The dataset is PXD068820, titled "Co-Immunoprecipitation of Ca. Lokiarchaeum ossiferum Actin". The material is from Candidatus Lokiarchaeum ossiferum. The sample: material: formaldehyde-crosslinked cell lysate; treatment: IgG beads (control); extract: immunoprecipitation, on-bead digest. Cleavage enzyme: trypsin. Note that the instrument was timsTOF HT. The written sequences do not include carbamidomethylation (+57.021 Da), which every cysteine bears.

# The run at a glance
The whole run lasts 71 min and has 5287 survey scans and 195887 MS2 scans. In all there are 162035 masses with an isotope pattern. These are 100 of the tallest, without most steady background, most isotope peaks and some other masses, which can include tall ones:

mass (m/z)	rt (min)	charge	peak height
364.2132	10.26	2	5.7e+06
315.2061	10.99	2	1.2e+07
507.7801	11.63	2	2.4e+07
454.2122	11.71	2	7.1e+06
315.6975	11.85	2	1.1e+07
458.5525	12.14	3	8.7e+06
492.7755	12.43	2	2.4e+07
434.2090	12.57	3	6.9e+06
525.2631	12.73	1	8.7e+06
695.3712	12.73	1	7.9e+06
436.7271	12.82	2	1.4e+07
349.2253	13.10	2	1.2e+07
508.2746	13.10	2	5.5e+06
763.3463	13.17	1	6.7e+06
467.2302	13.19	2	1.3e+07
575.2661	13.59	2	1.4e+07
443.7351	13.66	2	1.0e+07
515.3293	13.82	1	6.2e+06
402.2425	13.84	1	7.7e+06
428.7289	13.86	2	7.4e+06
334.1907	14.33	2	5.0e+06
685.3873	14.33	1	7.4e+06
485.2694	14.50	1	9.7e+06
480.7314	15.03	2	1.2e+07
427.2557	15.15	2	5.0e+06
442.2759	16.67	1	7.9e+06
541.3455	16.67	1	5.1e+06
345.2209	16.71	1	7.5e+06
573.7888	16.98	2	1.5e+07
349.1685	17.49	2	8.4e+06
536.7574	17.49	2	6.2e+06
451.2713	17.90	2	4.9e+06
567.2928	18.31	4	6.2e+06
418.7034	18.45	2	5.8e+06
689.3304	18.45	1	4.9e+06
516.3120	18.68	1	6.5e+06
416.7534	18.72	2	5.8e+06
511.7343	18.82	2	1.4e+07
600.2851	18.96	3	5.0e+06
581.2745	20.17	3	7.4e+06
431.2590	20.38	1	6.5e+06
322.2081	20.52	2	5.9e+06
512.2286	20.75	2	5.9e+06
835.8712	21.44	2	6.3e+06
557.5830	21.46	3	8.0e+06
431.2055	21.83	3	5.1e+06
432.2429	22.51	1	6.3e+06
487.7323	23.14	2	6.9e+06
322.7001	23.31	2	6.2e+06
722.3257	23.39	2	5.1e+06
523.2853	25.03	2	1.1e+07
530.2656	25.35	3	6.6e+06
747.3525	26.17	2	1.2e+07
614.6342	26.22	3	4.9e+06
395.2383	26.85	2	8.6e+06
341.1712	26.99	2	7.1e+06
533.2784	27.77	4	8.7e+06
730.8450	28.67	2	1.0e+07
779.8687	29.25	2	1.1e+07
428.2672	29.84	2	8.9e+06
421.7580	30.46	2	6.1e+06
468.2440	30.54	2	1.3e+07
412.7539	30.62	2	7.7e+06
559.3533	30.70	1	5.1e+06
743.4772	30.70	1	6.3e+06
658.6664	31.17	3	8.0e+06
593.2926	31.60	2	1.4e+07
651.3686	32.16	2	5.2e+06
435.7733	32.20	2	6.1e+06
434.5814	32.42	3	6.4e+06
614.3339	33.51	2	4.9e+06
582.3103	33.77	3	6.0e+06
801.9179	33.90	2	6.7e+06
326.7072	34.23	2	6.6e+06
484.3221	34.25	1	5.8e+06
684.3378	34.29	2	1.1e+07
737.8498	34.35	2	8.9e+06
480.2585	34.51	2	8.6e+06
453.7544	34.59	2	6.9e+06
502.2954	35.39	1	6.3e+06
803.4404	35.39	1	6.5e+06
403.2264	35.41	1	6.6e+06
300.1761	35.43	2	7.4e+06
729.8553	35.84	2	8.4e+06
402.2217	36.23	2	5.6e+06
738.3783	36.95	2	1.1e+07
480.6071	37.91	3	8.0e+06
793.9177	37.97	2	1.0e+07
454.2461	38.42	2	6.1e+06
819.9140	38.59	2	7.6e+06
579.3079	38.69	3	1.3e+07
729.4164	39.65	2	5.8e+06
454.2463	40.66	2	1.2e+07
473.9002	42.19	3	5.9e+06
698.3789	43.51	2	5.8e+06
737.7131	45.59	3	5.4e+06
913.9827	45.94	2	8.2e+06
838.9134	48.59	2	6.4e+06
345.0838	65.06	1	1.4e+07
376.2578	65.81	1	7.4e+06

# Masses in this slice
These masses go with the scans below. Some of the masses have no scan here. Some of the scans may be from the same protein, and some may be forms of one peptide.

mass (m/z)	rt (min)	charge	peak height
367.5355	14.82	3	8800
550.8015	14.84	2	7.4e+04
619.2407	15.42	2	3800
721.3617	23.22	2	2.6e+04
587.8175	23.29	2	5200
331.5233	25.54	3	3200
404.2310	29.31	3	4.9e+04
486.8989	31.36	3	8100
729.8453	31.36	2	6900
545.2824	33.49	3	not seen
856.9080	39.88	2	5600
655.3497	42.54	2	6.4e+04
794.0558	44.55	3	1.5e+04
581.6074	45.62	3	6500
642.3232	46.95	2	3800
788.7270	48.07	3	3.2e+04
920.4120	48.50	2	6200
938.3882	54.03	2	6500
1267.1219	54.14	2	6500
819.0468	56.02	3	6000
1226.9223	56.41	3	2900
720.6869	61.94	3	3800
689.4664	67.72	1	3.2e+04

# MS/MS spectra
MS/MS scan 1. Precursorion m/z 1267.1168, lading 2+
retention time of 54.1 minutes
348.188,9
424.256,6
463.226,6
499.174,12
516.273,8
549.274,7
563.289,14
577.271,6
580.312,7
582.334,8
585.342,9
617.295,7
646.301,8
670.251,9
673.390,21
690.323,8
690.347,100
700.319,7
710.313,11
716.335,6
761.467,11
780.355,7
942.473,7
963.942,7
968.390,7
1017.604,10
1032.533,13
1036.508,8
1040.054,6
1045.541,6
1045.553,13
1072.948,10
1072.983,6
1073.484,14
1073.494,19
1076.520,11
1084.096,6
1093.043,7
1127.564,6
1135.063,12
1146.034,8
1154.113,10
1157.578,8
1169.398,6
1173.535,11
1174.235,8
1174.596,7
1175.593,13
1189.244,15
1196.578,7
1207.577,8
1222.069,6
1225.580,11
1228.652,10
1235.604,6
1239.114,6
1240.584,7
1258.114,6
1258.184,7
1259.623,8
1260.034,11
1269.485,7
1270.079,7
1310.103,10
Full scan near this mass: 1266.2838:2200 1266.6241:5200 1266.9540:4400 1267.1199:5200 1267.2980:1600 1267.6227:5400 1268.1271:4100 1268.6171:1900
Putative peptide: YAIDVQPGDDVSVEGSEVANDLIK - 90%
Protein: Aminopeptidase (NEF87_000897, A0ABY6HM77)
Ion assignments:
348.188 b3
673.390 y6
690.347 b6
1045.553 y10
1157.578 y11-NH3
1173.535 b11
1174.596 y11
1258.114 parent-H2O++

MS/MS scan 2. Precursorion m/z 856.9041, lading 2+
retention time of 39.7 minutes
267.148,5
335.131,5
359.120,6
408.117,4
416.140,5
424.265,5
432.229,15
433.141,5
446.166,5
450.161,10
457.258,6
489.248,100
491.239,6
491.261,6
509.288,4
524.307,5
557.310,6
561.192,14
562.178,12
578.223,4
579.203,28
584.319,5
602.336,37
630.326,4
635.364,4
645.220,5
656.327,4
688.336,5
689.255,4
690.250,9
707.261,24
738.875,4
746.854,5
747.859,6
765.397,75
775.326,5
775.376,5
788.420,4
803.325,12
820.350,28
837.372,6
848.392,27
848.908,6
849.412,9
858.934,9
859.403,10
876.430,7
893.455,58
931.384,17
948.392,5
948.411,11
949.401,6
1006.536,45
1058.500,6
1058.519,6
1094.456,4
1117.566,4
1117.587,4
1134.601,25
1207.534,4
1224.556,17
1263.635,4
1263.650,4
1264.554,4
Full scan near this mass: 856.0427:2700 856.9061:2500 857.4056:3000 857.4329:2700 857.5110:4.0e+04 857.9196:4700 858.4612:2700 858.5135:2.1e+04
Putative peptide: YGNDEQLQYIGPGMK - 99%
Protein: Aminopeptidase (NEF87_000897, A0ABY6HM77)
Ion assignments:
335.131 b3
359.120 internal NDE
416.140 internal GNDE
432.229 y4
433.141 b4-NH3
450.161 b4
489.248 y5
561.192 b5-H2O
562.178 b5-NH3
579.203 b5
602.336 y6
689.255 b6-H2O
707.261 b6
746.854 y13++
765.397 y7
775.376 y14++
803.325 b7-NH3
820.350 b7
848.392 parent-NH3++
876.430 y8-NH3
893.455 y8
931.384 b8-NH3
948.411 b8
1006.536 y9
1094.456 b9-NH3
1117.566 y10-NH3
1134.601 y10
1207.534 b10-NH3
1224.556 b10
1263.635 y11
1264.554 b11-NH3

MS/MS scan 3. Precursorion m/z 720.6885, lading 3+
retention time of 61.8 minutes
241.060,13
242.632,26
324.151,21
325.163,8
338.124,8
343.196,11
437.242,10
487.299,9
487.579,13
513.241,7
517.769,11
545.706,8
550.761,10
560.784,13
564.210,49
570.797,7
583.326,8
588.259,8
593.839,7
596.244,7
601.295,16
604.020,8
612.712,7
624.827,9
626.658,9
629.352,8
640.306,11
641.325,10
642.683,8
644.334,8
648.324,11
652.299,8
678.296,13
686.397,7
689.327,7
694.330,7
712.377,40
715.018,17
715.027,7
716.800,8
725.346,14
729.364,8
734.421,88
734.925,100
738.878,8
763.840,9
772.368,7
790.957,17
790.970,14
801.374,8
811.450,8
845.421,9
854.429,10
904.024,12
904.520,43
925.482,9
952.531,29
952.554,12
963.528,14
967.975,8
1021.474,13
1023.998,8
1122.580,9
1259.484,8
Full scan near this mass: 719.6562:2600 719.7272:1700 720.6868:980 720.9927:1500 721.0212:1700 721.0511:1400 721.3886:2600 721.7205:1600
Putative peptide: unassigned

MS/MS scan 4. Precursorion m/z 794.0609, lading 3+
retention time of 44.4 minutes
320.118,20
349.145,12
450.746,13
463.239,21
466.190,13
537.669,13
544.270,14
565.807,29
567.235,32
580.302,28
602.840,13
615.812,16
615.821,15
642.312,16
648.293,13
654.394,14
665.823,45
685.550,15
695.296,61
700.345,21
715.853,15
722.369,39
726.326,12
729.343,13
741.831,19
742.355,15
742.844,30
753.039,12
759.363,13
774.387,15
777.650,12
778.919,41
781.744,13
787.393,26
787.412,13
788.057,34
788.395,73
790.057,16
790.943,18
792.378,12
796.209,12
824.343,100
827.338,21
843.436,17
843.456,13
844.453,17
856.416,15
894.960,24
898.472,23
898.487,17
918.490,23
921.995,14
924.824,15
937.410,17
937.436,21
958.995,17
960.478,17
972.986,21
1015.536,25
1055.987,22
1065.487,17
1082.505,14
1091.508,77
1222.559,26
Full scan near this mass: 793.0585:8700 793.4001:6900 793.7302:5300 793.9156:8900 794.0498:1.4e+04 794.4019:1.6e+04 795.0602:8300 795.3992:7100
Putative peptide: VVAVREPM(ox)PYGDLIEQTCMR - 99%
Protein: GTPase (NEF87_004676, A0ABY6I0P9)
Ion assignments:
466.190 y3
567.235 y4
654.394 b6
665.823 b12++
695.296 y5
722.369 b13++
741.831 y12++
778.919 b14++
788.057 parent-H2O+++
788.395 parent-H2O+++ 13C
824.343 y6
843.436 b15++
898.472 b16-H2O++
898.487 b8
937.410 y7
1055.987 y17++
1082.505 y18-H2O++
1091.508 y18++
1222.559 y10

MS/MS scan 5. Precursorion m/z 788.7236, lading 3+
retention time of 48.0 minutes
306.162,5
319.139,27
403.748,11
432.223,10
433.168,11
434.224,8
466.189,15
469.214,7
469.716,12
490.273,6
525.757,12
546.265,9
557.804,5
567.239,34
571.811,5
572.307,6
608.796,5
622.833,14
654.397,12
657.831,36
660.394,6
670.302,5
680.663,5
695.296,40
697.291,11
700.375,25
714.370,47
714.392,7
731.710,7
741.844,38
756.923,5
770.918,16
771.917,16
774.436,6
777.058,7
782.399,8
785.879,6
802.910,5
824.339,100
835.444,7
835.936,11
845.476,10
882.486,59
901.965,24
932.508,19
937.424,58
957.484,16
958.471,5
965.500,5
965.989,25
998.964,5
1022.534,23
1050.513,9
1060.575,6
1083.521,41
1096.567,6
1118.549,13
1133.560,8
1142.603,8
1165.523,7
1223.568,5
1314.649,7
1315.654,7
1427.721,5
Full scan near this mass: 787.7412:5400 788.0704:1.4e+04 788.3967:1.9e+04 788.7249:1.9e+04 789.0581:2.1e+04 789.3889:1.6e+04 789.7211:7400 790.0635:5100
Against scan 4, this peptide measures about 16.01 Da lighter. Shared peaks include that scan's b6, y3, y4, y5, y6, y7 and y12++. Moved by the same mass, divided by the ion's charge: that scan's b8 to 882.486, b12++ to 657.831, b13++ to 714.370, b14++ to 770.918, b15++ to 835.444.
Putative peptide: VVAVREPMPYGDLIEQTCMR - 99%
Protein: GTPase (NEF87_004676, A0ABY6I0P9)
Ion assignments:
306.162 y2
466.189 y3
469.214 y7++
490.273 b9++
525.757 y8++
567.239 y4
571.811 b10++
572.307 b10++ 13C
654.397 b6
657.831 b12++
695.296 y5
714.370 b13++
741.844 y12++
770.918 b14++
824.339 y6
835.444 b15++
882.486 b8
937.424 y7
1050.513 y8
1083.521 y18++
1142.603 b10
1165.523 y9
1314.649 b12
1315.654 b12 13C
1427.721 b13

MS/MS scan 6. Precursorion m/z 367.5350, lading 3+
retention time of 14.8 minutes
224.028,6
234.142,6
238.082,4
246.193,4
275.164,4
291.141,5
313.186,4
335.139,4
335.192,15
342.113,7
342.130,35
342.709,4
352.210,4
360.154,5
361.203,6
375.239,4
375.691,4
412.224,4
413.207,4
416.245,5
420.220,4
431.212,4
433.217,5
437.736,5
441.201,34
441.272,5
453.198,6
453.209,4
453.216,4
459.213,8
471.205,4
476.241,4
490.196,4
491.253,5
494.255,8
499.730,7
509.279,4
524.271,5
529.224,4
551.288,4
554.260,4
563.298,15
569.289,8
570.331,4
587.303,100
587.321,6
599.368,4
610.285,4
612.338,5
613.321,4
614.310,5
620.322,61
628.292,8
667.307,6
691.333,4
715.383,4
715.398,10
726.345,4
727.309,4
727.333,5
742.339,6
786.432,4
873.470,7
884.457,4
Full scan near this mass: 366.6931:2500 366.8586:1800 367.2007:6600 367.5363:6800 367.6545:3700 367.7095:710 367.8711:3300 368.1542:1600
Putative peptide: LNSAKPEDVK - 98%
Protein: GTPase (NEF87_004676, A0ABY6I0P9)
Ion assignments:
342.130 internal PED
361.203 y3
494.255 y9++
569.289 y5-H2O
587.303 y5
715.398 y6
786.432 y7
873.470 y8

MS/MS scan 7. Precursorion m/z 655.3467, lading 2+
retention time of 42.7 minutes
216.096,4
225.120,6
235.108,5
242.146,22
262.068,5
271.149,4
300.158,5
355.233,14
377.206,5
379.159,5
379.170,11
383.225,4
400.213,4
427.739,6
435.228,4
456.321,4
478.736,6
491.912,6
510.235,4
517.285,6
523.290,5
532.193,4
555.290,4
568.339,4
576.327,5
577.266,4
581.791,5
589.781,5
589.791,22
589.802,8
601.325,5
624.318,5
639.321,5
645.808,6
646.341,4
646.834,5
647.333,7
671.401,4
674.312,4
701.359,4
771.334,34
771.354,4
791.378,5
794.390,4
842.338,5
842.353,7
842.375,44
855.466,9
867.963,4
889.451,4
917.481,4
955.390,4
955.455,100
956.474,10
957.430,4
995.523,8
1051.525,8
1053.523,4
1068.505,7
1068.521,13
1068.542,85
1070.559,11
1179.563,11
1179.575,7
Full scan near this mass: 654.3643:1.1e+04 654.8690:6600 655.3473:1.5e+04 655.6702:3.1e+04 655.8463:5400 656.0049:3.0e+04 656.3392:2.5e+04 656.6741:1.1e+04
Putative peptide: IQILADYNTMK - 90%
Protein: Aminopeptidase (NEF87_000897, A0ABY6HM77)
Ion assignments:
216.096 internal NT
225.120 b2-NH3
242.146 b2
300.158 internal LAD
355.233 b3
379.159 internal YNT
589.802 y10-H2O++
646.341 parent-H2O++
646.834 parent-NH3++
647.333 parent-NH3++ 13C
771.334 y6
842.375 y7
955.455 y8
1051.525 y9-NH3
1068.542 y9
1179.575 y10-NH3

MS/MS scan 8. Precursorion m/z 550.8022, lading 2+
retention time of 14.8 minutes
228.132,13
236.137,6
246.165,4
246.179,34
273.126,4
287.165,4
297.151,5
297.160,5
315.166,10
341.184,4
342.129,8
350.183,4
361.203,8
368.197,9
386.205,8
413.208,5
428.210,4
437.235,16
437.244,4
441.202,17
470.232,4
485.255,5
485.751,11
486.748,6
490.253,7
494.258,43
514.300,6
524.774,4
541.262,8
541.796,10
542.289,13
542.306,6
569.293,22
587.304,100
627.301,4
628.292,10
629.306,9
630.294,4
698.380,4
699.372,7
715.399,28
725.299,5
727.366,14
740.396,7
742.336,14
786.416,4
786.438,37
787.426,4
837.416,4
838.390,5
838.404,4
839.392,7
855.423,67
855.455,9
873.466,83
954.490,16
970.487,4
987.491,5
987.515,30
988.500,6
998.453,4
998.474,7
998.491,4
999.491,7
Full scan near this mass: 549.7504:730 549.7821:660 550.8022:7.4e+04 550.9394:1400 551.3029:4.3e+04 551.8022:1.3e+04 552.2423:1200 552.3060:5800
Same neutral mass as scan 6, in a different charge state and at about the same time. Shared peaks include scan 6's y3, y5, y6, y7, y8 and y9++.
Putative peptide: LNSAKPEDVK - 99%
Protein: GTPase (NEF87_004676, A0ABY6I0P9)
Ion assignments:
228.132 b2
246.179 y2
297.160 b3-H2O
315.166 b3
342.129 internal PED
361.203 y3
368.197 b4-H2O
386.205 b4
428.210 b8++
437.235 y8++
441.202 internal PEDV
485.255 y9-H2O++
485.751 y9-NH3++
490.253 y4
494.258 y9++
514.300 b5
541.796 parent-H2O++
542.289 parent-NH3++
569.293 y5-H2O
587.304 y5
698.380 y6-NH3
715.399 y6
740.396 b7
786.438 y7
837.416 b8-H2O
838.390 b8-NH3
855.423 b8
855.455 y8-H2O
873.466 y8
954.490 b9
970.487 y9-NH3
987.515 y9

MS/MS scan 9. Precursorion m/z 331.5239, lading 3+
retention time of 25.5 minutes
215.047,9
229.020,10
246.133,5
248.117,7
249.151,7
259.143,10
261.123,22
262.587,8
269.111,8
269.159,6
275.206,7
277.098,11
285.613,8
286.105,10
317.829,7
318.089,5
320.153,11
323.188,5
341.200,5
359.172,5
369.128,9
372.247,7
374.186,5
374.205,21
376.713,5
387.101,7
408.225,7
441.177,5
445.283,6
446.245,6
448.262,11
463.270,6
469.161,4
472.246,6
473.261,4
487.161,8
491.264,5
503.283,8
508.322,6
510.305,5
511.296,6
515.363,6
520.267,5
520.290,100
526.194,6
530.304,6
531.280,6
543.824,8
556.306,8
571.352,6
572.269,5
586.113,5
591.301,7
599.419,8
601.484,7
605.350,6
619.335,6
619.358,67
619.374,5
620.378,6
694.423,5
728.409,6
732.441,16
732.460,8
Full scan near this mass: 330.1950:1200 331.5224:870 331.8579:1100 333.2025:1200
Putative peptide: PYLVGGMKK - 99%
Protein: GTPase (NEF87_004676, A0ABY6I0P9)
Ion assignments:
261.123 b2
275.206 y2
374.186 internal GGMK
374.205 b3
446.245 y4-NH3
448.262 y8++
463.270 y4
520.290 y5
530.304 b5
619.358 y6
732.441 y7

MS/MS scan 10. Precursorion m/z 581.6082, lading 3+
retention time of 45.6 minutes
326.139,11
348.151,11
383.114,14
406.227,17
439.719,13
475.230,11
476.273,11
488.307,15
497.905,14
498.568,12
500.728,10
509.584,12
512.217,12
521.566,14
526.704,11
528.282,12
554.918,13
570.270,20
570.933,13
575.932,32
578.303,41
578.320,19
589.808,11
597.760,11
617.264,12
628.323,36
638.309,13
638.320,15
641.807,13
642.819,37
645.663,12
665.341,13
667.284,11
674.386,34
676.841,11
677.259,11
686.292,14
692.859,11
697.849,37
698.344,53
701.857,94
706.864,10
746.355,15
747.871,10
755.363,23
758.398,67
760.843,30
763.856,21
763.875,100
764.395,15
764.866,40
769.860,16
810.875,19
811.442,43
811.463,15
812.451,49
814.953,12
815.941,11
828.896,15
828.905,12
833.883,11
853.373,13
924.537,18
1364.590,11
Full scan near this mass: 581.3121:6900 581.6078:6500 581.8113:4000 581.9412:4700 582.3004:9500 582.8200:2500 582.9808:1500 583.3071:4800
Putative peptide: SENQECAIHWDILK - 99%
Protein: Aminopeptidase (NEF87_000897, A0ABY6HM77)
Ion assignments:
406.227 y6++
488.307 y4
509.584 y12+++
526.704 b9-NH3++
528.282 internal WDIL
575.932 parent-NH3+++
578.303 y9++
642.819 y10++
674.386 y5
677.259 b11-NH3++
697.849 y11-H2O++
698.344 y11-NH3++
755.363 y12-NH3++
763.875 y12++
811.442 y6
924.537 y7

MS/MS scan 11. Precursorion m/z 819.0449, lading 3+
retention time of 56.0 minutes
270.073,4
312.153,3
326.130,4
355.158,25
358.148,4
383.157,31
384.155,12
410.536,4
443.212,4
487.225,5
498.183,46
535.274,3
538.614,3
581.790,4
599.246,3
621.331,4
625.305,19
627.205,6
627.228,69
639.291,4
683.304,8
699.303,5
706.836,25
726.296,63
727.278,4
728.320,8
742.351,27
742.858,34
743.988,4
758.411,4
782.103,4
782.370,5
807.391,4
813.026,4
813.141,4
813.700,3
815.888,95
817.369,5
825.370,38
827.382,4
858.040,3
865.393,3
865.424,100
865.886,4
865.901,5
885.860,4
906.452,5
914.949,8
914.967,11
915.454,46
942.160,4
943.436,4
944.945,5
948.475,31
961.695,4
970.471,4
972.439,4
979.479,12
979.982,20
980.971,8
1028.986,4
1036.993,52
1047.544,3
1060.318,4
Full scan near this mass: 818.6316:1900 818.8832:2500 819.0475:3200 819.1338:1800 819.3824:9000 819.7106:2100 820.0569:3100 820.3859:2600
Putative peptide: DN(-nh3)GIDEVVFAYSDVPHAEVMHK - 70%
Protein: GTPase (NEF87_004676, A0ABY6I0P9), if the peptide is right
Ion assignments:
270.073 b3
312.153 internal DVP
383.157 b4
443.212 internal DEVV
498.183 b5
581.790 y10++
625.305 y11++
627.228 b6
706.836 y12++
726.296 b7
742.351 y13++
742.858 y13++ 13C
815.888 y14++
825.370 b8
865.424 y15++
906.452 y16-NH3++
948.475 y8
970.471 y17-H2O++
972.439 b9
979.479 y17++
979.982 y17++ 13C
1036.993 y18++
1047.544 y9

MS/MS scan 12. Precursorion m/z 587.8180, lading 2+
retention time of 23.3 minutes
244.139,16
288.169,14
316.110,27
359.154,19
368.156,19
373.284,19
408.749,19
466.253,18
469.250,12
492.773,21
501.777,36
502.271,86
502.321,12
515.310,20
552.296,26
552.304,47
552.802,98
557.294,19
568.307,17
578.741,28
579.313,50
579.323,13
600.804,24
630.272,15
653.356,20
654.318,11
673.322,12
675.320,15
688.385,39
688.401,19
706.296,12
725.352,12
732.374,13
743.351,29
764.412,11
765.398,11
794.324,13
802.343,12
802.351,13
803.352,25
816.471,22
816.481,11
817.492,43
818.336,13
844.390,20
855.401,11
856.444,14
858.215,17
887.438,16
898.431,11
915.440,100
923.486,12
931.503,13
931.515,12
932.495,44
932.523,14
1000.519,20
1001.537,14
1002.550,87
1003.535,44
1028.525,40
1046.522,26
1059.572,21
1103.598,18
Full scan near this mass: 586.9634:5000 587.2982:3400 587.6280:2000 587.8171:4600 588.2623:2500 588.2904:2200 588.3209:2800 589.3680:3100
Putative peptide: ATADKGEELLK - 99%
Protein: a variant or close relative of Aminopeptidase (NEF87_000897, A0ABY6HM77)
Ion assignments:
359.154 b4
373.284 y3
408.749 y7++
466.253 y8++
492.773 y9-H2O++
501.777 y9++
502.321 y4
552.304 y10++
579.313 parent-NH3++
673.322 b7
688.385 y6
802.351 b8
816.481 y7
898.431 b9-NH3
915.440 b9
931.515 y8
932.523 y8 13C
1002.550 y9
1028.525 b10
1103.598 y10

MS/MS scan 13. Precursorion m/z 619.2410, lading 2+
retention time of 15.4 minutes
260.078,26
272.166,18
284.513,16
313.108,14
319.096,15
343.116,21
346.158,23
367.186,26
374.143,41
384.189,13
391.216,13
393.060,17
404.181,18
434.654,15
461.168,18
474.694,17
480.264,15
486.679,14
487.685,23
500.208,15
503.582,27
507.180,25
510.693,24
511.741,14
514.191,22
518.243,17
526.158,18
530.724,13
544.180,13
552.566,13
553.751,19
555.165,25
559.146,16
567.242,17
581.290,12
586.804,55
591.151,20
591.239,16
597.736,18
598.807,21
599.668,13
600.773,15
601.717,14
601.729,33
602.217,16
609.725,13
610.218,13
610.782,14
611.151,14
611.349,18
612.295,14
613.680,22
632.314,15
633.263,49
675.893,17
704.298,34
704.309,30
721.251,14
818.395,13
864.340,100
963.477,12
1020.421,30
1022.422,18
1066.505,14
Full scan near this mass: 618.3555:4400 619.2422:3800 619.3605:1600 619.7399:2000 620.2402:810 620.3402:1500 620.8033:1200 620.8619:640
Putative peptide: GCGVCAN(deam)NCPK - 85%; GCGVCANN(deam)CPK - 10%
Localization is not certain.
Protein: Ion-translocating oxidoreductase complex subunit B (NEF87_002420, A0ABY6HRK4)
Ion assignments for the leading candidate:
374.143 b4
518.243 y4
633.263 y5
704.298 y6
864.340 y7
1020.421 y9

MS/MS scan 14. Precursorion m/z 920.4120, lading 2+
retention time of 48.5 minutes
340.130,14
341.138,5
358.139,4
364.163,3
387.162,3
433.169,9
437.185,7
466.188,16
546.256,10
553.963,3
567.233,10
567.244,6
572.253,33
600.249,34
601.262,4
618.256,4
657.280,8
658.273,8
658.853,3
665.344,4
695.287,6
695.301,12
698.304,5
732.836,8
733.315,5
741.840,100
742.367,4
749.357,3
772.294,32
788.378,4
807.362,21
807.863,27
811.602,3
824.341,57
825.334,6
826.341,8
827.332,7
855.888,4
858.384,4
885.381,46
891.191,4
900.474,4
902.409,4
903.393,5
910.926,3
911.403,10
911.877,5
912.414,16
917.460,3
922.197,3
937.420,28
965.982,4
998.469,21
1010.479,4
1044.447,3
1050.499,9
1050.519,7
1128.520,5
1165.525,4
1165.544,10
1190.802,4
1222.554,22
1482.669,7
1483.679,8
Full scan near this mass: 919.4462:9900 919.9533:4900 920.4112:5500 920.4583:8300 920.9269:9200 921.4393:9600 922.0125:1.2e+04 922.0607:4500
Relative to scan 5, the neutral mass is about 524.34 Da lighter. Shared peaks include that scan's y3, y4, y5, y6, y7, y8, y9 and y12++. Moved by the same mass: scan 5's b8 to 358.139 (b3 here), b10 to 618.256 (b5 here), b13 to 903.393 (b8 here).
Putative peptide: EPMPYGDLIEQTCMR - 99%
Protein: GTPase (NEF87_004676, A0ABY6I0P9)
Ion assignments:
340.130 b3-H2O
358.139 b3
433.169 internal PYGD
437.185 b4-H2O
466.188 y3
546.256 internal PYGDL
567.233 y4
600.249 b5-H2O
618.256 b5
657.280 b6-H2O
695.301 y5
732.836 y12-H2O++
733.315 y12-NH3++
741.840 y12++
772.294 b7-H2O
807.362 y13++
807.863 y13++ 13C
824.341 y6
855.888 y14++
885.381 b8-H2O
903.393 b8
911.403 parent-H2O++
911.877 parent-NH3++
937.420 y7
998.469 b9-H2O
1050.499 y8
1165.525 y9
1222.554 y10
1482.669 y12
1483.679 y12 13C

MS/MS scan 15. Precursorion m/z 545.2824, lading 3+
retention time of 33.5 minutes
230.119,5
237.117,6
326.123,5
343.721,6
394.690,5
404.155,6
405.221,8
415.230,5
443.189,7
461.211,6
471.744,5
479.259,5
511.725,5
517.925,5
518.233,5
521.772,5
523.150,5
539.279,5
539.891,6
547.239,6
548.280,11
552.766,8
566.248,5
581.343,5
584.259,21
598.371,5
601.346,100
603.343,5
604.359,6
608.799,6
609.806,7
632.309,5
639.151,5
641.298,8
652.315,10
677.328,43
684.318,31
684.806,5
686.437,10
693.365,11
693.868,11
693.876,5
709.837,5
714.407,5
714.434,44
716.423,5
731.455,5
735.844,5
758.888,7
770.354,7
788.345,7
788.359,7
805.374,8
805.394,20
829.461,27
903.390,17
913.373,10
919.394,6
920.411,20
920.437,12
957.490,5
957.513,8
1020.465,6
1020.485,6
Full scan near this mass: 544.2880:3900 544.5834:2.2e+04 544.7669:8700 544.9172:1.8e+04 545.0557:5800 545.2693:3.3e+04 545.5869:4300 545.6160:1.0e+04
Putative peptide: TFRPVIDQEQCIK - 99%
Protein: Ion-translocating oxidoreductase complex subunit B (NEF87_002420, A0ABY6HRK4)
Ion assignments:
394.690 y6-NH3++
405.221 b3
415.230 b7++
479.259 b8++
539.279 parent-H2O+++
548.280 y4
601.346 b5
677.328 y5
686.437 a6
693.365 y11++
693.868 y11++ 13C
714.434 b6
735.844 b12-NH3++
788.359 y6-NH3
805.394 y6
829.461 b7
903.390 y7-NH3
920.411 y7
957.513 b8

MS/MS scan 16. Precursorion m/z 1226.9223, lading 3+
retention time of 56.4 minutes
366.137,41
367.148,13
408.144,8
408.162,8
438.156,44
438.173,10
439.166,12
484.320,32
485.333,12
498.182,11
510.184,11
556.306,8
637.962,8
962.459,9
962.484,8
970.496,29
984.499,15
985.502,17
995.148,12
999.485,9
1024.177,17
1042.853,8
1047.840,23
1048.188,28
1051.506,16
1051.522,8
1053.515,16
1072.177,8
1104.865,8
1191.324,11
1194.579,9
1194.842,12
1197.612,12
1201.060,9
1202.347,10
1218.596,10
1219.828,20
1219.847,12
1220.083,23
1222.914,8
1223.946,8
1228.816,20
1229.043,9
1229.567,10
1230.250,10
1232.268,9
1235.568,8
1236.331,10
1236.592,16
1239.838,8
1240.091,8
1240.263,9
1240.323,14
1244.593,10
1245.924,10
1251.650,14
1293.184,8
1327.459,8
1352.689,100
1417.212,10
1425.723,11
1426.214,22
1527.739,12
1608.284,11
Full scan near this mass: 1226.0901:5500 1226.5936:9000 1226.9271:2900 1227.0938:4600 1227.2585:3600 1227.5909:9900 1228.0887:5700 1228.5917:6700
Putative peptide: no reliable match

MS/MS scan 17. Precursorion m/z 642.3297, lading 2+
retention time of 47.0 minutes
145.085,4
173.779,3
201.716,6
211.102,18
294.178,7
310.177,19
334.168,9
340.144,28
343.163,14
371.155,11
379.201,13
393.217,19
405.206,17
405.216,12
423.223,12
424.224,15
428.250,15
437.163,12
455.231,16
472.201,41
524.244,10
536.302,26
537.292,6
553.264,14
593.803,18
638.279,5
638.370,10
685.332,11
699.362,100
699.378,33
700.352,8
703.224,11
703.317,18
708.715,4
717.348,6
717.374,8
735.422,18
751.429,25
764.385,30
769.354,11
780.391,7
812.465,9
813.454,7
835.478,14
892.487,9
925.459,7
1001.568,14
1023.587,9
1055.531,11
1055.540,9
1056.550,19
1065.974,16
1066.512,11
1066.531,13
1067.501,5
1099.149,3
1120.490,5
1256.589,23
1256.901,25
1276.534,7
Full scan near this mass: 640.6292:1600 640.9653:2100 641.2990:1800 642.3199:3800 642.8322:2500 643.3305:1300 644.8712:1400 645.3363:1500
Putative peptide: EVENIYLEFK - 99%
Protein: Aminopeptidase (NEF87_000897, A0ABY6HM77)
Ion assignments:
294.178 y2
340.144 b3-H2O
343.163 internal VEN
405.216 y3-H2O
423.223 y3
455.231 y7-NH3++
472.201 b4
536.302 y4
553.264 internal YLEF
699.378 y5
812.465 y6
1055.540 y8

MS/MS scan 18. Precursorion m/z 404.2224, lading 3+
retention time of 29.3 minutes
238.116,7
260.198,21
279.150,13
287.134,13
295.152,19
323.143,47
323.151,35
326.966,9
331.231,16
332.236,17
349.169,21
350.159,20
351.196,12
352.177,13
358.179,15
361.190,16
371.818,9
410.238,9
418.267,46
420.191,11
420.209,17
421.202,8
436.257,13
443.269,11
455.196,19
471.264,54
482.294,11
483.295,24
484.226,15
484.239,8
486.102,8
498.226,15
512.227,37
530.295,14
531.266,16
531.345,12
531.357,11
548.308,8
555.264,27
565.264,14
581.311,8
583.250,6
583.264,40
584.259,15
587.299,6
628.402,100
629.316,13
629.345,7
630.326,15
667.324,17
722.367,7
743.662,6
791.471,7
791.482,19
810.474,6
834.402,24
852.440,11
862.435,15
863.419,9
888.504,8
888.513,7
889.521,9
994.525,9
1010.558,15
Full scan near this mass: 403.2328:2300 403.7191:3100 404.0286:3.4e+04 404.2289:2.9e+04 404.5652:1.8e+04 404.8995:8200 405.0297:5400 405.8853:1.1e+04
Putative peptide: AGGHPYPISAIK - 99%
Protein: Aminopeptidase (NEF87_000897, A0ABY6HM77)
Ion assignments:
260.198 y2
295.152 a4
323.143 b4
331.231 y3
418.267 y4
420.191 b5
436.257 y8-NH3++
482.294 internal PISAI
531.345 y5
555.264 a6
583.264 b6
628.402 y6
791.471 y7
862.435 b9-H2O
888.513 y8

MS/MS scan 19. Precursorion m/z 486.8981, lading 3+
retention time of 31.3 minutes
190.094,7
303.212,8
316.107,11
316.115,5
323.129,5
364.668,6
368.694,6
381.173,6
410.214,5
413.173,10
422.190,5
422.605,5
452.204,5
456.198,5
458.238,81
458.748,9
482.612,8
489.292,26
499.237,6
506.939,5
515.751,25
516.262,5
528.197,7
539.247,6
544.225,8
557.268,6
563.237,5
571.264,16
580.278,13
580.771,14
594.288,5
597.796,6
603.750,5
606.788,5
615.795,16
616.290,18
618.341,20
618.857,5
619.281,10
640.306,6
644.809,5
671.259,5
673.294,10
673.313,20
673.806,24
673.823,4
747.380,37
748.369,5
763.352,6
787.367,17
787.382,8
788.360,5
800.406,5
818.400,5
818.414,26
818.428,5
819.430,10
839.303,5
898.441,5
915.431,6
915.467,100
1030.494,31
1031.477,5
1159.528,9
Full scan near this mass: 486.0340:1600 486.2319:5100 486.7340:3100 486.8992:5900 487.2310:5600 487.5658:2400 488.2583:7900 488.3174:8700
Putative peptide: LDAEDPAEEWRK - 99%
Protein: Aminopeptidase (NEF87_000897, A0ABY6HM77)
Ion assignments:
303.212 y2
316.115 internal DAE
458.238 y7++
489.292 y3
515.751 y8++
544.225 b5
571.264 y9-H2O++
580.278 y9++
606.788 y10-H2O++
615.795 y10++
618.341 y4
673.313 y11++
747.380 y5
800.406 y6-H2O
818.414 y6
898.441 y7-NH3
915.467 y7
1030.494 y8
1159.528 y9

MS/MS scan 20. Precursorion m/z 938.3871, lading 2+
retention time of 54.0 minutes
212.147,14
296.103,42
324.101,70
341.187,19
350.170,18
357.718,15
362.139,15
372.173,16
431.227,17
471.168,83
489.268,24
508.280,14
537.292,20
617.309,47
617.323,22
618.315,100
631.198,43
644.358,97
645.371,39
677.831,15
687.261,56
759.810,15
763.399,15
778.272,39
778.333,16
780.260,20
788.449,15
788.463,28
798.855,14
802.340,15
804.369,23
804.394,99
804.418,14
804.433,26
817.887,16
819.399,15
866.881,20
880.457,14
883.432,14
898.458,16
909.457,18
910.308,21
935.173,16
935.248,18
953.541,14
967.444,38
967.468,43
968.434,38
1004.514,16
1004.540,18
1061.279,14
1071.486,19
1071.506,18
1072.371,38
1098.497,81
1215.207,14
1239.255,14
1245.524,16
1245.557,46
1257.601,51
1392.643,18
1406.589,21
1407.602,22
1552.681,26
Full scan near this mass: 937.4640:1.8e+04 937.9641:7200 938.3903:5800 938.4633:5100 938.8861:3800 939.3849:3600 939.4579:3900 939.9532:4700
Putative peptide: CYFCFMYCPEGTIK - 99%
Protein: Ion-translocating oxidoreductase complex subunit B (NEF87_002420, A0ABY6HRK4)
Ion assignments:
296.103 a2
324.101 b2
471.168 b3
631.198 b4
644.358 y6
778.272 b5
804.394 y7
967.444 y8
1072.371 b7
1098.497 y9
1245.557 y10
1552.681 y12

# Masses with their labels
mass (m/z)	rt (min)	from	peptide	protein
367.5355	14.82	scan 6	LNSAKPEDVK	GTPase (A0ABY6I0P9)
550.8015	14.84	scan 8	LNSAKPEDVK	GTPase (A0ABY6I0P9)
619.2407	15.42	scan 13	GCGVCAN(deam)NCPK (site uncertain)	Ion-translocating oxidoreductase complex subunit B (A0ABY6HRK4)
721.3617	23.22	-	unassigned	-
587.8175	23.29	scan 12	ATADKGEELLK	a variant or close relative of Aminopeptidase (A0ABY6HM77)
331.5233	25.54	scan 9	PYLVGGMKK	GTPase (A0ABY6I0P9)
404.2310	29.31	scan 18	AGGHPYPISAIK	Aminopeptidase (A0ABY6HM77)
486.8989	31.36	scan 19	LDAEDPAEEWRK	Aminopeptidase (A0ABY6HM77)
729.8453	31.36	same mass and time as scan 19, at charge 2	LDAEDPAEEWRK	Aminopeptidase (A0ABY6HM77)
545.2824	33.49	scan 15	TFRPVIDQEQCIK	Ion-translocating oxidoreductase complex subunit B (A0ABY6HRK4)
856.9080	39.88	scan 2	YGNDEQLQYIGPGMK	Aminopeptidase (A0ABY6HM77)
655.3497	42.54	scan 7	IQILADYNTMK	Aminopeptidase (A0ABY6HM77)
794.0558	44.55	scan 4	VVAVREPM(ox)PYGDLIEQTCMR	GTPase (A0ABY6I0P9)
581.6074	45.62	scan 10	SENQECAIHWDILK	Aminopeptidase (A0ABY6HM77)
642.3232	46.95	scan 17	EVENIYLEFK	Aminopeptidase (A0ABY6HM77)
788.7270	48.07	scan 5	VVAVREPMPYGDLIEQTCMR	GTPase (A0ABY6I0P9)
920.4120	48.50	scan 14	EPMPYGDLIEQTCMR	GTPase (A0ABY6I0P9)
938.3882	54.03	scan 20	CYFCFMYCPEGTIK	Ion-translocating oxidoreductase complex subunit B (A0ABY6HRK4)
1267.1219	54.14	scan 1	YAIDVQPGDDVSVEGSEVANDLIK	Aminopeptidase (A0ABY6HM77)
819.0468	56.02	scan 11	DN(-nh3)GIDEVVFAYSDVPHAEVMHK (uncertain)	GTPase (A0ABY6I0P9), if the peptide is right
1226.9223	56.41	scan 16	unassigned	-
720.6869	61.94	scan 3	unassigned	-
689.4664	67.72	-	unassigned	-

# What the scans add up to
- Scans 1, 2, 7, 10, 12, 17, 18 and 19: 8 peptides of Aminopeptidase (NEF87_000897, A0ABY6HM77) or of its close relatives.
- Scans 4, 5, 6, 8, 9 and 14: 4 peptides of GTPase (NEF87_004676, A0ABY6I0P9). These scans cover residues 158-177, 277-286 and 358-366 of its 450 residues. Scan 11 may belong here too.
- Scans 13, 15 and 20: 3 peptides of Ion-translocating oxidoreductase complex subunit B (NEF87_002420, A0ABY6HRK4). These scans cover residues 49-75 and 92-102 of its 112 residues.